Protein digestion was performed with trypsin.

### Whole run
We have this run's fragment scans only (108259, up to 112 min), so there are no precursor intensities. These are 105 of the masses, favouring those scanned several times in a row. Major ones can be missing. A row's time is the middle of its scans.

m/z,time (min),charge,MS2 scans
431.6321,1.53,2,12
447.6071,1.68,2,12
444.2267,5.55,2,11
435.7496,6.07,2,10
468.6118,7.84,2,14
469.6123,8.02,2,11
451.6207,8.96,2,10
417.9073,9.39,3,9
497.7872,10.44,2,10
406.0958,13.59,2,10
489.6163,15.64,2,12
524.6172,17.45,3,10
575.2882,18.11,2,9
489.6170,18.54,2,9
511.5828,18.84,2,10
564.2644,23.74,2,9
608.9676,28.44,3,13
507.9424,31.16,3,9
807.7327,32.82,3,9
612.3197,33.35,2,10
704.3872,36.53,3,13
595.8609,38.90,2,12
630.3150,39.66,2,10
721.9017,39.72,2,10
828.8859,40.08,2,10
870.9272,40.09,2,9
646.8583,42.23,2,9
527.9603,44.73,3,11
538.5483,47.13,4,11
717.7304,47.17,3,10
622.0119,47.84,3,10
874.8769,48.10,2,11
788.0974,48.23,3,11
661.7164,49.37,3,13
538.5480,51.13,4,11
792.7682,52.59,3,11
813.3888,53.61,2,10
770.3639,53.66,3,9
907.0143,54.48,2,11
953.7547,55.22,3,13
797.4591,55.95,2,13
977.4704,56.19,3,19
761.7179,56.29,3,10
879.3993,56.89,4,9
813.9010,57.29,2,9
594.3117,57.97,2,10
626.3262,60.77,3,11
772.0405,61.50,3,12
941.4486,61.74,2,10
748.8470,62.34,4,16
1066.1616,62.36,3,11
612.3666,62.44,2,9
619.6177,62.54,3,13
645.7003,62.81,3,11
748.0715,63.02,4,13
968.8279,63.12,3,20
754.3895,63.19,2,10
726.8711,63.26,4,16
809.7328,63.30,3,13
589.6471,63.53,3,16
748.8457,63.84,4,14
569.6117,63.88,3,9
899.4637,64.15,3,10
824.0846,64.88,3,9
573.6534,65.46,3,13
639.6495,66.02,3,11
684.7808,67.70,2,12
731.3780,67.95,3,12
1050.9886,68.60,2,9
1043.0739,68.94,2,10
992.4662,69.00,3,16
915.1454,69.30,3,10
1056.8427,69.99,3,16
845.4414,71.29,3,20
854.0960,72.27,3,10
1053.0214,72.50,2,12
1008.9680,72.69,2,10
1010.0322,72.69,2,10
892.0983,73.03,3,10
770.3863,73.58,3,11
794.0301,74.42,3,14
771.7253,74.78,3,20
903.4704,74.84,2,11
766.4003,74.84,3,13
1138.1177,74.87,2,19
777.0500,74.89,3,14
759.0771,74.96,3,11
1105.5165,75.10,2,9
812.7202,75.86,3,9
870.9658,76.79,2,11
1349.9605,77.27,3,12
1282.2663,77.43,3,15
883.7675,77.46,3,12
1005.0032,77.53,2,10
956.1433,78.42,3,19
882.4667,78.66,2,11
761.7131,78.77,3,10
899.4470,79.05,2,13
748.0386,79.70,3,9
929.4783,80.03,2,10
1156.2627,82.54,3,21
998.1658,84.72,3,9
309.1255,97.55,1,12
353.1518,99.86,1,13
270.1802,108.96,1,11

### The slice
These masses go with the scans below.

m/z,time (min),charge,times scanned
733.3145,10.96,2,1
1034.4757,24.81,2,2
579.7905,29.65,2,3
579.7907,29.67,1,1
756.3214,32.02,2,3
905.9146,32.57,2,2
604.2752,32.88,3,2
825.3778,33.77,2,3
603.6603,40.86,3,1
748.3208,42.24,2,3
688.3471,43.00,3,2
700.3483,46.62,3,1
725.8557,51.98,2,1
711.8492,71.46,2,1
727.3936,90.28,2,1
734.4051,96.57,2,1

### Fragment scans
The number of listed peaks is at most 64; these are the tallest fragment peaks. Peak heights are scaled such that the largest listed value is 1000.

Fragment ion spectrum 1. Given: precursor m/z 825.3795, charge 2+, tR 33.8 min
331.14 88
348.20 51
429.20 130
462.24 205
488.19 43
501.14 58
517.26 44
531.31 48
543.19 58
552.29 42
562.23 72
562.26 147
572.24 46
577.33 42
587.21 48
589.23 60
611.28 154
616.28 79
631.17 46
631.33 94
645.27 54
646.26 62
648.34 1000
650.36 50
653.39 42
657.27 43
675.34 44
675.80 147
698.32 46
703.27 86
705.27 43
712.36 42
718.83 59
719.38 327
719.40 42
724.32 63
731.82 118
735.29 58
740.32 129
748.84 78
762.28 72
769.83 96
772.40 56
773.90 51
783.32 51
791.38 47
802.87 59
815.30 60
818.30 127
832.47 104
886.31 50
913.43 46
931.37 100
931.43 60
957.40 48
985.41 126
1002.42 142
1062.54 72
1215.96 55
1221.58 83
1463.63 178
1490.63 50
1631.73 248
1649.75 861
Leading candidate: AVEEC(cam)NDLAPLHNPA - 0.99
Marked peaks: 348.20 -> PLH internal, 429.20 -> b4, 462.24 -> PLHN internal, 589.23 -> b5, 611.28 -> y11++, 631.33 -> y6-NH3, 648.34 -> y6, 675.80 -> y12++, 703.27 -> b6, 719.38 -> y7, 731.82 -> y13-NH3++, 740.32 -> y13++, 818.30 -> b7, 832.47 -> y8, 931.37 -> b8, 985.41 -> b9-NH3, 1002.42 -> b9, 1221.58 -> y11, 1463.63 -> b13, 1649.75 -> p

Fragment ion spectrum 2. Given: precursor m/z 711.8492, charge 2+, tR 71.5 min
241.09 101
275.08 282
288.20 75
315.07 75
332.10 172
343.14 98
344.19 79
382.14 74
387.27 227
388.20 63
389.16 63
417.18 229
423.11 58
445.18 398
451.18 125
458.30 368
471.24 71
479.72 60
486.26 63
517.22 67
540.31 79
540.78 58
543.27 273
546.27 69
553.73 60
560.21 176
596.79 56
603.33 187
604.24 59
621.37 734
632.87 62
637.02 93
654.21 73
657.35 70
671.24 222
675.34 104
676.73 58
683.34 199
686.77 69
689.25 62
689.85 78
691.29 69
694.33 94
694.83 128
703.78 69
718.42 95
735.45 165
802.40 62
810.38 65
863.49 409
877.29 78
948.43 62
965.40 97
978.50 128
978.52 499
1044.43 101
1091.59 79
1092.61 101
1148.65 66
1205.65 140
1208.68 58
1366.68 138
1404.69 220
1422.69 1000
Leading candidate: GC(cam)GGLDELYAVLR - 0.99
Marked peaks: 275.08 -> b3, 288.20 -> y2, 332.10 -> b4, 387.27 -> y3, 445.18 -> b5, 458.30 -> y4, 471.24 -> LDEL internal, 560.21 -> b6, 603.33 -> y11++, 621.37 -> y5, 671.24 -> b7-H2O, 683.34 -> y12++, 689.25 -> b7, 863.49 -> y7, 965.40 -> b9, 978.52 -> y8, 1091.59 -> y9, 1205.65 -> y11, 1422.69 -> p

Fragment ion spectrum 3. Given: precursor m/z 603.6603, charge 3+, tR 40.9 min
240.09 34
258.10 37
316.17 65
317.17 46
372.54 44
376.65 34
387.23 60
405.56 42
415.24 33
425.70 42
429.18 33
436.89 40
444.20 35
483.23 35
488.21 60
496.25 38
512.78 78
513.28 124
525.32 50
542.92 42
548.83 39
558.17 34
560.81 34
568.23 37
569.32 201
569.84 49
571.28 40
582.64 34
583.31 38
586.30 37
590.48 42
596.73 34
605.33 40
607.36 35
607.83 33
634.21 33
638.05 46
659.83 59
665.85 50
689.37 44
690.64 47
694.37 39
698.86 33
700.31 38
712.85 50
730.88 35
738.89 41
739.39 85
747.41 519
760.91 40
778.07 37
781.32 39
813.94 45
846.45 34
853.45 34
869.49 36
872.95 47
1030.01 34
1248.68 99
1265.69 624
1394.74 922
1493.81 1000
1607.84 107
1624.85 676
Leading candidate: ALMVEQLNNTAVPRPR - 0.99
Marked peaks: 258.10 -> EQ internal, 316.17 -> b3, 415.24 -> b4, 512.78 -> y9++, 525.32 -> y4, 560.81 -> y10-NH3++, 569.32 -> y10++, 607.36 -> y5-NH3, 689.37 -> y12-NH3++, 738.89 -> y13-NH3++, 747.41 -> y13++, 760.91 -> b14-NH3++, 869.49 -> y15++, 1248.68 -> y11-NH3, 1265.69 -> y11, 1394.74 -> y12, 1493.81 -> y13, 1607.84 -> y14-NH3, 1624.85 -> y14

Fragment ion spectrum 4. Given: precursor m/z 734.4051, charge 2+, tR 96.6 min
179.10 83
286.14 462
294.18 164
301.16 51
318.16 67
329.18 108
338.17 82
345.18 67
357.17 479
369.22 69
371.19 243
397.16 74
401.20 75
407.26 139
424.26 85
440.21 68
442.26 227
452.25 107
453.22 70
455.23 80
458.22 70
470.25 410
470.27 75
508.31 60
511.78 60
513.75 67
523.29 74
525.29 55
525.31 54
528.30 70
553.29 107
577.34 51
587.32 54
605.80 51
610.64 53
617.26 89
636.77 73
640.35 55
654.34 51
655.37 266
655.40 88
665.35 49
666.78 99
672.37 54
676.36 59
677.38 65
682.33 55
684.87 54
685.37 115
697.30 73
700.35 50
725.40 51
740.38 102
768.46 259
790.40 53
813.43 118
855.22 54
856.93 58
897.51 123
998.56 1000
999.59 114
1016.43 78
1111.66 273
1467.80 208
Leading candidate: VADAISE(me)IFTLFK - 0.55
Marked peaks: 286.14 -> b3, 294.18 -> y2, 329.18 -> a4, 357.17 -> b4, 371.19 -> ADAI internal, 407.26 -> y3, 442.26 -> a5, 452.25 -> b5-H2O, 470.25 -> b5, 508.31 -> y4, 640.35 -> y11-H2O++, 655.37 -> y5, 676.36 -> y12-NH3++, 682.33 -> b7-H2O, 684.87 -> y12++, 700.35 -> b7, 725.40 -> p-H2O++, 768.46 -> y6, 813.43 -> b8, 998.56 -> y8, 1111.66 -> y9, 1467.80 -> p

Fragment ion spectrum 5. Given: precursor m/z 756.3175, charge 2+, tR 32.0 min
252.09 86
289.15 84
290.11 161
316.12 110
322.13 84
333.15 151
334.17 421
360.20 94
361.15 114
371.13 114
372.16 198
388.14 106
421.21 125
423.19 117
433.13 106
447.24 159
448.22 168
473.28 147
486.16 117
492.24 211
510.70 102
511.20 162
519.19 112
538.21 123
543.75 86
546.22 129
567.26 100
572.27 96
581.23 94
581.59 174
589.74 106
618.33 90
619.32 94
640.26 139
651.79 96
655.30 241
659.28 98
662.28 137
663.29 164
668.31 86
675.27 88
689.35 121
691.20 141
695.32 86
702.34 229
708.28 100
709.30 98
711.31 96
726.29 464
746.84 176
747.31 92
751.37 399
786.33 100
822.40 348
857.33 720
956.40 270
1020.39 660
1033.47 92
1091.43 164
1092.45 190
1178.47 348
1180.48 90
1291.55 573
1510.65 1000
Leading candidate: GYISAYMSTDM(ox)EK - 0.99
Marked peaks: 421.21 -> b4, 423.19 -> y3, 492.24 -> b5, 510.70 -> y8++, 538.21 -> y4, 546.22 -> y9++, 581.23 -> y10-NH3++, 589.74 -> y10++, 655.30 -> b6, 708.28 -> y6-H2O, 726.29 -> y6, 747.31 -> p-H2O++, 786.33 -> b7, 857.33 -> y7, 956.40 -> b9-H2O, 1020.39 -> y8, 1091.43 -> y9, 1178.47 -> y10, 1291.55 -> y11

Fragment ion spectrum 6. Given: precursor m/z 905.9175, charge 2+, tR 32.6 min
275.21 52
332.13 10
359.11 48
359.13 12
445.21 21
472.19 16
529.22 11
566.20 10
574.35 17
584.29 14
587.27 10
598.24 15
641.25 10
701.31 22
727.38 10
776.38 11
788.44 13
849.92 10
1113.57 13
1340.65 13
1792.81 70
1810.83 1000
Leading candidate: DENLGSYEDVDEAVKK - 0.90
Marked peaks: 275.21 -> y2, 359.11 -> b3, 472.19 -> b4, 529.22 -> b5, 574.35 -> y5, 598.24 -> b6-H2O, 788.44 -> y7, 1810.83 -> p

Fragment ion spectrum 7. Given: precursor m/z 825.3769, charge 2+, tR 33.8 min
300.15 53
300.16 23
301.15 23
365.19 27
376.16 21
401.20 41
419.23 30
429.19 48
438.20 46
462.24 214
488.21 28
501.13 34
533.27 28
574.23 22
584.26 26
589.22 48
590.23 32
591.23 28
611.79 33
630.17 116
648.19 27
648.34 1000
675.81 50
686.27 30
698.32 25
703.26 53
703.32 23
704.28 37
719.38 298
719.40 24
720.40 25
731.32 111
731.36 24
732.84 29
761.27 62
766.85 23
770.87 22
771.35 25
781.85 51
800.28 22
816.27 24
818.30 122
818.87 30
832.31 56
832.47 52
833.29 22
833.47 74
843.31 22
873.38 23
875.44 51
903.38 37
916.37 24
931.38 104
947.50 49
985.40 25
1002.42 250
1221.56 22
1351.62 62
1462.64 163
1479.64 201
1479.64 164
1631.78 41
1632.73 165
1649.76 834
Same precursor as scan 1 and at about the same time. The peaks in common include scan 1's b7, b8, b9, y6, y7, y8, y11 and y12++.
Leading candidate: AVEEC(cam)NDLAPLHNPA - 0.99
Marked peaks: 300.15 -> b3, 301.15 -> y3, 365.19 -> LHN internal, 401.20 -> a4, 429.19 -> b4, 438.20 -> y4, 462.24 -> PLHN internal, 589.22 -> b5, 648.34 -> y6, 675.81 -> y12++, 703.26 -> b6, 719.38 -> y7, 731.32 -> y13-H2O++, 800.28 -> b7-H2O, 818.30 -> b7, 832.47 -> y8, 903.38 -> a8, 931.38 -> b8, 947.50 -> y9, 985.40 -> b9-NH3, 1002.42 -> b9, 1221.56 -> y11, 1462.64 -> y13-NH3, 1479.64 -> y13

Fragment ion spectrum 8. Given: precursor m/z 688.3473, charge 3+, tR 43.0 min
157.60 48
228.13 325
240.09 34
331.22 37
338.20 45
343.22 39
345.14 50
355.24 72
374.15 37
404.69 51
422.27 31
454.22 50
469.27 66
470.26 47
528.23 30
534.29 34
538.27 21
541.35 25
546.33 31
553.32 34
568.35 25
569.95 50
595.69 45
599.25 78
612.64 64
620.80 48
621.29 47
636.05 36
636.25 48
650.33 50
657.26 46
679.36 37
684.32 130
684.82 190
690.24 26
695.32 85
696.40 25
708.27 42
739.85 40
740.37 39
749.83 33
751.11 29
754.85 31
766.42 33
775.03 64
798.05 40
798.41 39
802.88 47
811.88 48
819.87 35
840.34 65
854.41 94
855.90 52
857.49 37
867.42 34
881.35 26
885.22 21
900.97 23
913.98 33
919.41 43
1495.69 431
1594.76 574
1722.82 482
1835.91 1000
Leading candidate: NILQVQQGAGYNSPFDRR - 0.60
Marked peaks: 157.60 -> y2-NH3++, 228.13 -> b2, 331.22 -> y2, 469.27 -> b4, 612.64 -> y16+++, 650.33 -> y17+++, 684.32 -> y12++, 684.82 -> y12++ M+1, 696.40 -> b6, 1495.69 -> y13, 1594.76 -> y14, 1722.82 -> y15, 1835.91 -> y16

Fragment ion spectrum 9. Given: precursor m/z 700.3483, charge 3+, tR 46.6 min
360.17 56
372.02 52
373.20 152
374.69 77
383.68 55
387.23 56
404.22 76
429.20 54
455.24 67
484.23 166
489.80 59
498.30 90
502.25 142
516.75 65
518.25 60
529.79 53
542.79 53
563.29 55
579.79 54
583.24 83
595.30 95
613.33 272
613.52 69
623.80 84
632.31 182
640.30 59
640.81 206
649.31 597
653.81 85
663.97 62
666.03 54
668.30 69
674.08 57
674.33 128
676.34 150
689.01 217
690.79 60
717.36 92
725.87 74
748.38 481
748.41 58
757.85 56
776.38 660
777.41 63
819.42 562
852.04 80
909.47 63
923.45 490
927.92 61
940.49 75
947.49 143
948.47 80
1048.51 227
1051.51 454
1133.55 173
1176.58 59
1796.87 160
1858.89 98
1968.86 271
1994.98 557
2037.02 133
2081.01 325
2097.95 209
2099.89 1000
Leading candidate: KVAAGADYFQTQAVFEPEK - 0.99
Marked peaks: 373.20 -> y3, 374.69 -> y6++, 429.20 -> QTQA internal, 484.23 -> y4-H2O, 498.30 -> b6, 502.25 -> y4, 579.79 -> y10-H2O++, 613.33 -> b7, 632.31 -> b12-NH3++, 640.81 -> b12++, 649.31 -> y5, 653.81 -> y11-NH3++, 676.34 -> b13++, 717.36 -> b14-NH3++, 725.87 -> b14++, 748.38 -> y6, 776.38 -> b8, 819.42 -> y7, 923.45 -> b9, 927.92 -> y17-NH3++, 947.49 -> y8, 1048.51 -> y9, 1051.51 -> b10, 1176.58 -> y10

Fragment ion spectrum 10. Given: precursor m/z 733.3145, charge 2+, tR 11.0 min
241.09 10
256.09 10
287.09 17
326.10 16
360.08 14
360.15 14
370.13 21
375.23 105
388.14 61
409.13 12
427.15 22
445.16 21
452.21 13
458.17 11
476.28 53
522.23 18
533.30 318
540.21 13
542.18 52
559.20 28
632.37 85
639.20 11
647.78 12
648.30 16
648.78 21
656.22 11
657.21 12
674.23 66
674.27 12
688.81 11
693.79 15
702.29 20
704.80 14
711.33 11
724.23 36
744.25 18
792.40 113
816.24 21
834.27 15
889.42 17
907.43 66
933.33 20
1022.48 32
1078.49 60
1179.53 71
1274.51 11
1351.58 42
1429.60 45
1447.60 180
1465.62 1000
Leading candidate: GGGDTGNDC(cam)VGTSIR - 0.99
Marked peaks: 287.09 -> b4, 360.15 -> a5, 370.13 -> b5-H2O, 375.23 -> y3, 388.14 -> b5, 427.15 -> b6-H2O, 445.16 -> b6, 476.28 -> y4, 533.30 -> y5, 542.18 -> b7-NH3, 559.20 -> b7, 632.37 -> y6, 647.78 -> y12++, 656.22 -> b8-H2O, 657.21 -> b8-NH3, 674.23 -> b8, 704.80 -> y14++, 792.40 -> y7, 816.24 -> b9-H2O, 834.27 -> b9, 889.42 -> y8-H2O, 907.43 -> y8, 933.33 -> b10, 1078.49 -> y10, 1179.53 -> y11, 1274.51 -> b14-NH3, 1351.58 -> y13, 1465.62 -> p

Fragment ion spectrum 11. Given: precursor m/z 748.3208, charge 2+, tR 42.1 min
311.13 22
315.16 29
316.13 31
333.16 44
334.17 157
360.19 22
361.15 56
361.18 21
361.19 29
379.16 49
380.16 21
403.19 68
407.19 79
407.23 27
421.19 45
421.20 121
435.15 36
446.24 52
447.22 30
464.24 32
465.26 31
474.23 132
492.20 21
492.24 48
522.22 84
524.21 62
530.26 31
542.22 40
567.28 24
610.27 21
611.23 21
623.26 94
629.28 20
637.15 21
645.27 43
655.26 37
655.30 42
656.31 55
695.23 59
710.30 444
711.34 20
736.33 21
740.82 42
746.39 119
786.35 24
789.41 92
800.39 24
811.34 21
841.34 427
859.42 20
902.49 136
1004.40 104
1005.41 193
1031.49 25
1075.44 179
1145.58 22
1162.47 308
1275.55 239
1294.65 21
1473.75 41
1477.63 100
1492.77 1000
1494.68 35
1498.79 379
Relative to scan 5, this peptide measures about 15.99 Da lighter. The peaks in common include scan 5's b4, b5 and b6. Shifted by that mass: scan 5's y3 to 407.19, y4 to 522.22, y6 to 710.30, y7 to 841.34, y8 to 1004.40.
Leading candidate: GYISAYMSTDMEK - 0.99
Marked peaks: 334.17 -> b3, 403.19 -> b4-H2O, 407.19 -> y3, 421.20 -> b4, 435.15 -> MSTD internal, 464.24 -> a5, 474.23 -> b5-H2O, 492.24 -> b5, 522.22 -> y4, 623.26 -> y5, 629.28 -> y11-H2O++, 655.30 -> b6, 710.30 -> y6, 786.35 -> b7, 841.34 -> y7, 1004.40 -> y8, 1075.44 -> y9, 1162.47 -> y10, 1275.55 -> y11

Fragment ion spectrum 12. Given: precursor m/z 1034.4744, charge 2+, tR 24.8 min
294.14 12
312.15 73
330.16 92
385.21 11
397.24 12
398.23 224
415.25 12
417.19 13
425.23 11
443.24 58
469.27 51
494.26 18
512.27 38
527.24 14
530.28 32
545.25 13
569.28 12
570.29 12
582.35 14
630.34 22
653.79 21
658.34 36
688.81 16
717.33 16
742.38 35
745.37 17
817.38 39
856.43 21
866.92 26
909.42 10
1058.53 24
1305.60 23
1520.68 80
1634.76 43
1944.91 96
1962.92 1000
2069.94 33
Leading candidate: unidentified

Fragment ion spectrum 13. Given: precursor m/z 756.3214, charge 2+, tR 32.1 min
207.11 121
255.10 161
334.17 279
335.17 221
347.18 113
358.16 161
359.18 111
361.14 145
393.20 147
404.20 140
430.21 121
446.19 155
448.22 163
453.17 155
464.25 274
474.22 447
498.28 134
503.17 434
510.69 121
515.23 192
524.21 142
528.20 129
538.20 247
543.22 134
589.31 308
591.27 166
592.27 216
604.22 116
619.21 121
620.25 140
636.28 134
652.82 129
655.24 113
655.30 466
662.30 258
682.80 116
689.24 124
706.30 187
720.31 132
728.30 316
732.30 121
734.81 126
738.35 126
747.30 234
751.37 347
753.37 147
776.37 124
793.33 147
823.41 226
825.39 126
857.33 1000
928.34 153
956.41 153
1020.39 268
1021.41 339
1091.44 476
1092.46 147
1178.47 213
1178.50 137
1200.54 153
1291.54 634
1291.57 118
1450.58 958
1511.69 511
The same precursor as scan 5 and at about the same time. The peaks in common include scan 5's b6, y4, y7, y8, y9, y10 and y11.
Leading candidate: GYISAYMSTDM(ox)EK - 0.80 or GYISAYM(ox)STDMEK - 0.10
The doubt is over which residue is modified.
Marked peaks, taking the likeliest candidate: 334.17 -> b3, 474.22 -> b5-H2O, 538.20 -> y4, 655.30 -> b6, 662.30 -> y6-CH4SO, 747.30 -> p-H2O++, 793.33 -> y7-CH4SO, 857.33 -> y7, 956.41 -> b9-H2O, 1020.39 -> y8, 1091.44 -> y9, 1178.47 -> y10, 1291.54 -> y11

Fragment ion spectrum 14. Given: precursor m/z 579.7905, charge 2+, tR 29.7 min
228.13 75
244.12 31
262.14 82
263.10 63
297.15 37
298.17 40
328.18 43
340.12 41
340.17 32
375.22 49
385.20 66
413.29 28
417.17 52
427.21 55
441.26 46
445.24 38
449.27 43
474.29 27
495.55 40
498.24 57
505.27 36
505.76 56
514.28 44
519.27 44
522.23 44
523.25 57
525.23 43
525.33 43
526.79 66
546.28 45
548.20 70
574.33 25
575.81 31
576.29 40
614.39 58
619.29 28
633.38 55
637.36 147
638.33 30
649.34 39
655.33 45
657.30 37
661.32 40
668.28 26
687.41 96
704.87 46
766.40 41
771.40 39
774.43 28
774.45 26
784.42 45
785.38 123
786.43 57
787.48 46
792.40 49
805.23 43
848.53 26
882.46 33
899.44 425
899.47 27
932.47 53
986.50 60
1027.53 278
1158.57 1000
Leading candidate: MKDFYVLDK - 0.99
Marked peaks: 244.12 -> y2-H2O, 262.14 -> y2, 328.18 -> VLD internal, 375.22 -> y3, 474.29 -> y4, 498.24 -> b8-NH3++, 505.27 -> y8-H2O++, 505.76 -> y8-NH3++, 514.28 -> y8++, 522.23 -> b4, 525.23 -> DFYV internal, 637.36 -> y5, 668.28 -> b5-NH3, 766.40 -> y6-H2O, 784.42 -> y6, 899.44 -> y7, 1027.53 -> y8, 1158.57 -> p

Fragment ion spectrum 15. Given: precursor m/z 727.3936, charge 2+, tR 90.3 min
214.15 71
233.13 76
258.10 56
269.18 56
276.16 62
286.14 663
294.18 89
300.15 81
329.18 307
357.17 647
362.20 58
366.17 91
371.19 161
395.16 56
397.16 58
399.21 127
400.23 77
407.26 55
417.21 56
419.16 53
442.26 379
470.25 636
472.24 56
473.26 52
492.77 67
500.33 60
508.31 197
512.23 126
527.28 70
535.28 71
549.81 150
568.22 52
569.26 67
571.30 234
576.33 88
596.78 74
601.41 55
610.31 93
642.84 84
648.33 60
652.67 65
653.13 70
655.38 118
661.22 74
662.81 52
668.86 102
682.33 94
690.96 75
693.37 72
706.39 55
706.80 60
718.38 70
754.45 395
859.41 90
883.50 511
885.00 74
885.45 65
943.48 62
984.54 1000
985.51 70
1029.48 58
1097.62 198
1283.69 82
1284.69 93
Leading candidate: VADAISEIFTLFK - 0.99
Marked peaks: 286.14 -> b3, 294.18 -> y2, 300.15 -> DAI internal, 329.18 -> a4, 357.17 -> b4, 362.20 -> IFT internal, 371.19 -> ADAI internal, 407.26 -> y3, 442.26 -> a5, 470.25 -> b5, 492.77 -> y8++, 508.31 -> y4, 576.33 -> y10-NH3++, 655.38 -> y5, 668.86 -> y12-H2O++, 718.38 -> p-H2O++, 984.54 -> y8, 1097.62 -> y9, 1283.69 -> y11, 1284.69 -> y11 M+1

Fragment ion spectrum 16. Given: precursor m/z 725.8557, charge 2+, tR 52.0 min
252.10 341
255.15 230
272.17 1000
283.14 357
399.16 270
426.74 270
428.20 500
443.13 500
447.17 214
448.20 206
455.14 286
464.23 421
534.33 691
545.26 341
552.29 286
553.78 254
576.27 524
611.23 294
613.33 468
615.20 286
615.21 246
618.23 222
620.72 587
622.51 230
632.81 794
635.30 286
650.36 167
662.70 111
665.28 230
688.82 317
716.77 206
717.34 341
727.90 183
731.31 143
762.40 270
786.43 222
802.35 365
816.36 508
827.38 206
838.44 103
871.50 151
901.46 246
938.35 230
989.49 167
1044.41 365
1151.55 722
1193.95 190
Leading candidate: WLYSDHDIFVR - 0.99
Marked peaks: 534.33 -> y4, 576.27 -> y9++, 632.81 -> y10++, 665.28 -> b5, 717.34 -> p-NH3++, 786.43 -> y6, 802.35 -> b6, 901.46 -> y7, 1151.55 -> y9

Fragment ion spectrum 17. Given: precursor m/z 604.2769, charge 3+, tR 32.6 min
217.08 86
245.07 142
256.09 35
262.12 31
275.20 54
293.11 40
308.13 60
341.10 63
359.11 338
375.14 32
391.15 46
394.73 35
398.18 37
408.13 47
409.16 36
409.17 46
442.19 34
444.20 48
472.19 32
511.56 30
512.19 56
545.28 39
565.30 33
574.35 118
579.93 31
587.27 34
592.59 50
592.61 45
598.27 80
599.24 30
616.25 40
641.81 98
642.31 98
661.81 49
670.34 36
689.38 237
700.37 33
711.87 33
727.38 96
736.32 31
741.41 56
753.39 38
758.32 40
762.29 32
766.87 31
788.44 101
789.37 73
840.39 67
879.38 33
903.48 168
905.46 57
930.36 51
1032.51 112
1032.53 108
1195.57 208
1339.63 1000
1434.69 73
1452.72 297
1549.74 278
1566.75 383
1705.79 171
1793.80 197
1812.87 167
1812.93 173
The same neutral mass as scan 6, at another charge and at about the same time. Recurring here: scan 6's b3, b4, y2, y5 and y7.
Leading candidate: DENLGSYEDVDEAVKK - 0.99
Marked peaks: 245.07 -> b2, 275.20 -> y2, 293.11 -> YE internal, 341.10 -> b3-H2O, 359.11 -> b3, 394.73 -> y7++, 472.19 -> b4, 512.19 -> b5-NH3, 574.35 -> y5, 598.27 -> p-H2O+++, 616.25 -> b6, 641.81 -> y11++, 642.31 -> y11++ M+1, 661.81 -> y12-NH3++, 689.38 -> y6, 762.29 -> b7-NH3, 788.44 -> y7, 903.48 -> y8, 1032.53 -> y9, 1195.57 -> y10, 1339.63 -> y12, 1434.69 -> y13-H2O, 1452.72 -> y13, 1549.74 -> y14-NH3, 1566.75 -> y14

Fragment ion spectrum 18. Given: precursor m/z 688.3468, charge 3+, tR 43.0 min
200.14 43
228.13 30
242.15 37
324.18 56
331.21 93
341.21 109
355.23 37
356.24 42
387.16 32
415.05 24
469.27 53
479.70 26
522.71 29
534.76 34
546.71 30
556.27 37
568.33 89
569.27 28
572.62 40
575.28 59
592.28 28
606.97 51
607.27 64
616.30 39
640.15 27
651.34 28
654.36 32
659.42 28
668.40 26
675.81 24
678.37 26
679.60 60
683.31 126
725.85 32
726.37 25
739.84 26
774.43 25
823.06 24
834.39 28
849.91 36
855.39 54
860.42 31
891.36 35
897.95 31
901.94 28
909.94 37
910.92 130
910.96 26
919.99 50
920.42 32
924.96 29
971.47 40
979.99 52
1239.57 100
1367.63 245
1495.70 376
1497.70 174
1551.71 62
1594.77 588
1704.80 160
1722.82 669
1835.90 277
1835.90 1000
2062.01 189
Leading candidate: NILQVQQGAGYNSPFDRR - 0.80
Marked peaks: 200.14 -> a2, 228.13 -> b2, 341.21 -> b3, 355.23 -> ILQ internal, 469.27 -> b4, 556.27 -> y9++, 568.33 -> b5, 675.81 -> y12-NH3++, 739.84 -> y13-NH3++, 909.94 -> y16-NH3++, 1239.57 -> y11, 1367.63 -> y12, 1495.70 -> y13, 1594.77 -> y14, 1704.80 -> y15-H2O, 1722.82 -> y15, 1835.90 -> y16

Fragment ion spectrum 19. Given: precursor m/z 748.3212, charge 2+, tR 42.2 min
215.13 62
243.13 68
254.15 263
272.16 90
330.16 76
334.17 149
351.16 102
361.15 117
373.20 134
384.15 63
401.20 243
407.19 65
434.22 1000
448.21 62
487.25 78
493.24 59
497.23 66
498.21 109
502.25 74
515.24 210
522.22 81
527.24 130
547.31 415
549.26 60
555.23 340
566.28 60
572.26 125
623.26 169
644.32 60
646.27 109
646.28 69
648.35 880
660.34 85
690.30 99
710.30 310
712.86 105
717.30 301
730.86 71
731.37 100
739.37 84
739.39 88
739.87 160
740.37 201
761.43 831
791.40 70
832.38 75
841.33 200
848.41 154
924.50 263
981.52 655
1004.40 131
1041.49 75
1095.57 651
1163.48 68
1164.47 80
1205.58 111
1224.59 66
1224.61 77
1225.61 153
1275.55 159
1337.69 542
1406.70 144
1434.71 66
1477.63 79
The same precursor as scan 11 and at about the same time. Recurring here: that scan's b3, y4, y5, y6, y7, y8 and y11.
Leading candidate: GYISAYMSTDMEK - 0.90
Marked peaks: 334.17 -> b3, 522.22 -> y4, 623.26 -> y5, 710.30 -> y6, 841.33 -> y7, 1004.40 -> y8, 1275.55 -> y11

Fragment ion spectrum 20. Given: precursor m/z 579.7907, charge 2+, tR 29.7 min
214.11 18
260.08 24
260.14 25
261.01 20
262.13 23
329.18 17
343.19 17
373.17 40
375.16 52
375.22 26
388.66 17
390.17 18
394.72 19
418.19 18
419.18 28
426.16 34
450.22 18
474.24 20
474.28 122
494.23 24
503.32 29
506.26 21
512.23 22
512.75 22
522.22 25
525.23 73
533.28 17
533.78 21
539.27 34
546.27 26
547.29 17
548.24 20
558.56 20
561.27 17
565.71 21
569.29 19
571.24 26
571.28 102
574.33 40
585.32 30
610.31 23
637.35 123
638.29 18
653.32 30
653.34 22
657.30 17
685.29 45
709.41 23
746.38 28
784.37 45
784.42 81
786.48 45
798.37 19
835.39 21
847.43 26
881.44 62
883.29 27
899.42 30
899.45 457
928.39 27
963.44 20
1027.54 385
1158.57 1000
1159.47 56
Same precursor as scan 14 and at about the same time. Shared peaks include scan 14's y2, y3, y4, y5, y6, y7 and y8.
Leading candidate: MKDFYVLDK - 0.99
Marked peaks: 260.14 -> b2, 262.13 -> y2, 375.16 -> b3, 375.22 -> y3, 426.16 -> DFY internal, 450.22 -> y7++, 474.28 -> y4, 525.23 -> DFYV internal, 571.28 -> p-NH3++, 637.35 -> y5, 657.30 -> a5, 685.29 -> b5, 784.37 -> b6, 784.42 -> y6, 881.44 -> y7-H2O, 899.45 -> y7, 1027.54 -> y8, 1158.57 -> p

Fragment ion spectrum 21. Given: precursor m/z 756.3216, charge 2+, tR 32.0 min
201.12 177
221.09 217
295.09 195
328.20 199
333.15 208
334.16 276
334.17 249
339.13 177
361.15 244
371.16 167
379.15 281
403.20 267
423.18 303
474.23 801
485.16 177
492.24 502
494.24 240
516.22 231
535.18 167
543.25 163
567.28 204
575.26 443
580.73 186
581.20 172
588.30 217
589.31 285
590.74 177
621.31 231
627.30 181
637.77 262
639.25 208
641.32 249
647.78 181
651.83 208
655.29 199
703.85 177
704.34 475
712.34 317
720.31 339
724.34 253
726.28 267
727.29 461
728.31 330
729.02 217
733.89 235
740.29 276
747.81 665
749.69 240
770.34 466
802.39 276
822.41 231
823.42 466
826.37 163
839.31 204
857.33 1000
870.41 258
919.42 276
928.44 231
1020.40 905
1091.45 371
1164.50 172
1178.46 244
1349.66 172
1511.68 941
The same precursor as scan 5 and at about the same time. The peaks in common include that scan's b5, b6, y3, y6, y7, y8, y9 and y10.
Leading candidate: GYISAYMSTDM(ox)EK - 0.99
Marked peaks: 334.17 -> b3, 403.20 -> b4-H2O, 423.18 -> y3, 474.23 -> b5-H2O, 492.24 -> b5, 580.73 -> y10-H2O++, 627.30 -> a6, 637.77 -> y11-NH3++, 639.25 -> y5, 655.29 -> b6, 726.28 -> y6, 747.81 -> p-NH3++, 839.31 -> y7-H2O, 857.33 -> y7, 1020.40 -> y8, 1091.45 -> y9, 1178.46 -> y10

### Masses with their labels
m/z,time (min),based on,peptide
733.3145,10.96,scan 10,GGGDTGNDC(cam)VGTSIR
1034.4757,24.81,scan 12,unknown
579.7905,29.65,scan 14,MKDFYVLDK
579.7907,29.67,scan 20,MKDFYVLDK
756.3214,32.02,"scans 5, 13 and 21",GYISAYMSTDM(ox)EK
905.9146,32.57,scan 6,DENLGSYEDVDEAVKK
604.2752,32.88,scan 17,DENLGSYEDVDEAVKK
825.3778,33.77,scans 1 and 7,AVEEC(cam)NDLAPLHNPA
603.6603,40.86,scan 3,ALMVEQLNNTAVPRPR
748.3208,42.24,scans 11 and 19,GYISAYMSTDMEK
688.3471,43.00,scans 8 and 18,NILQVQQGAGYNSPFDRR (uncertain)
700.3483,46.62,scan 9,KVAAGADYFQTQAVFEPEK
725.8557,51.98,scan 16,WLYSDHDIFVR
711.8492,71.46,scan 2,GC(cam)GGLDELYAVLR
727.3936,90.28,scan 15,VADAISEIFTLFK
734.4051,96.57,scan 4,VADAISE(me)IFTLFK (uncertain)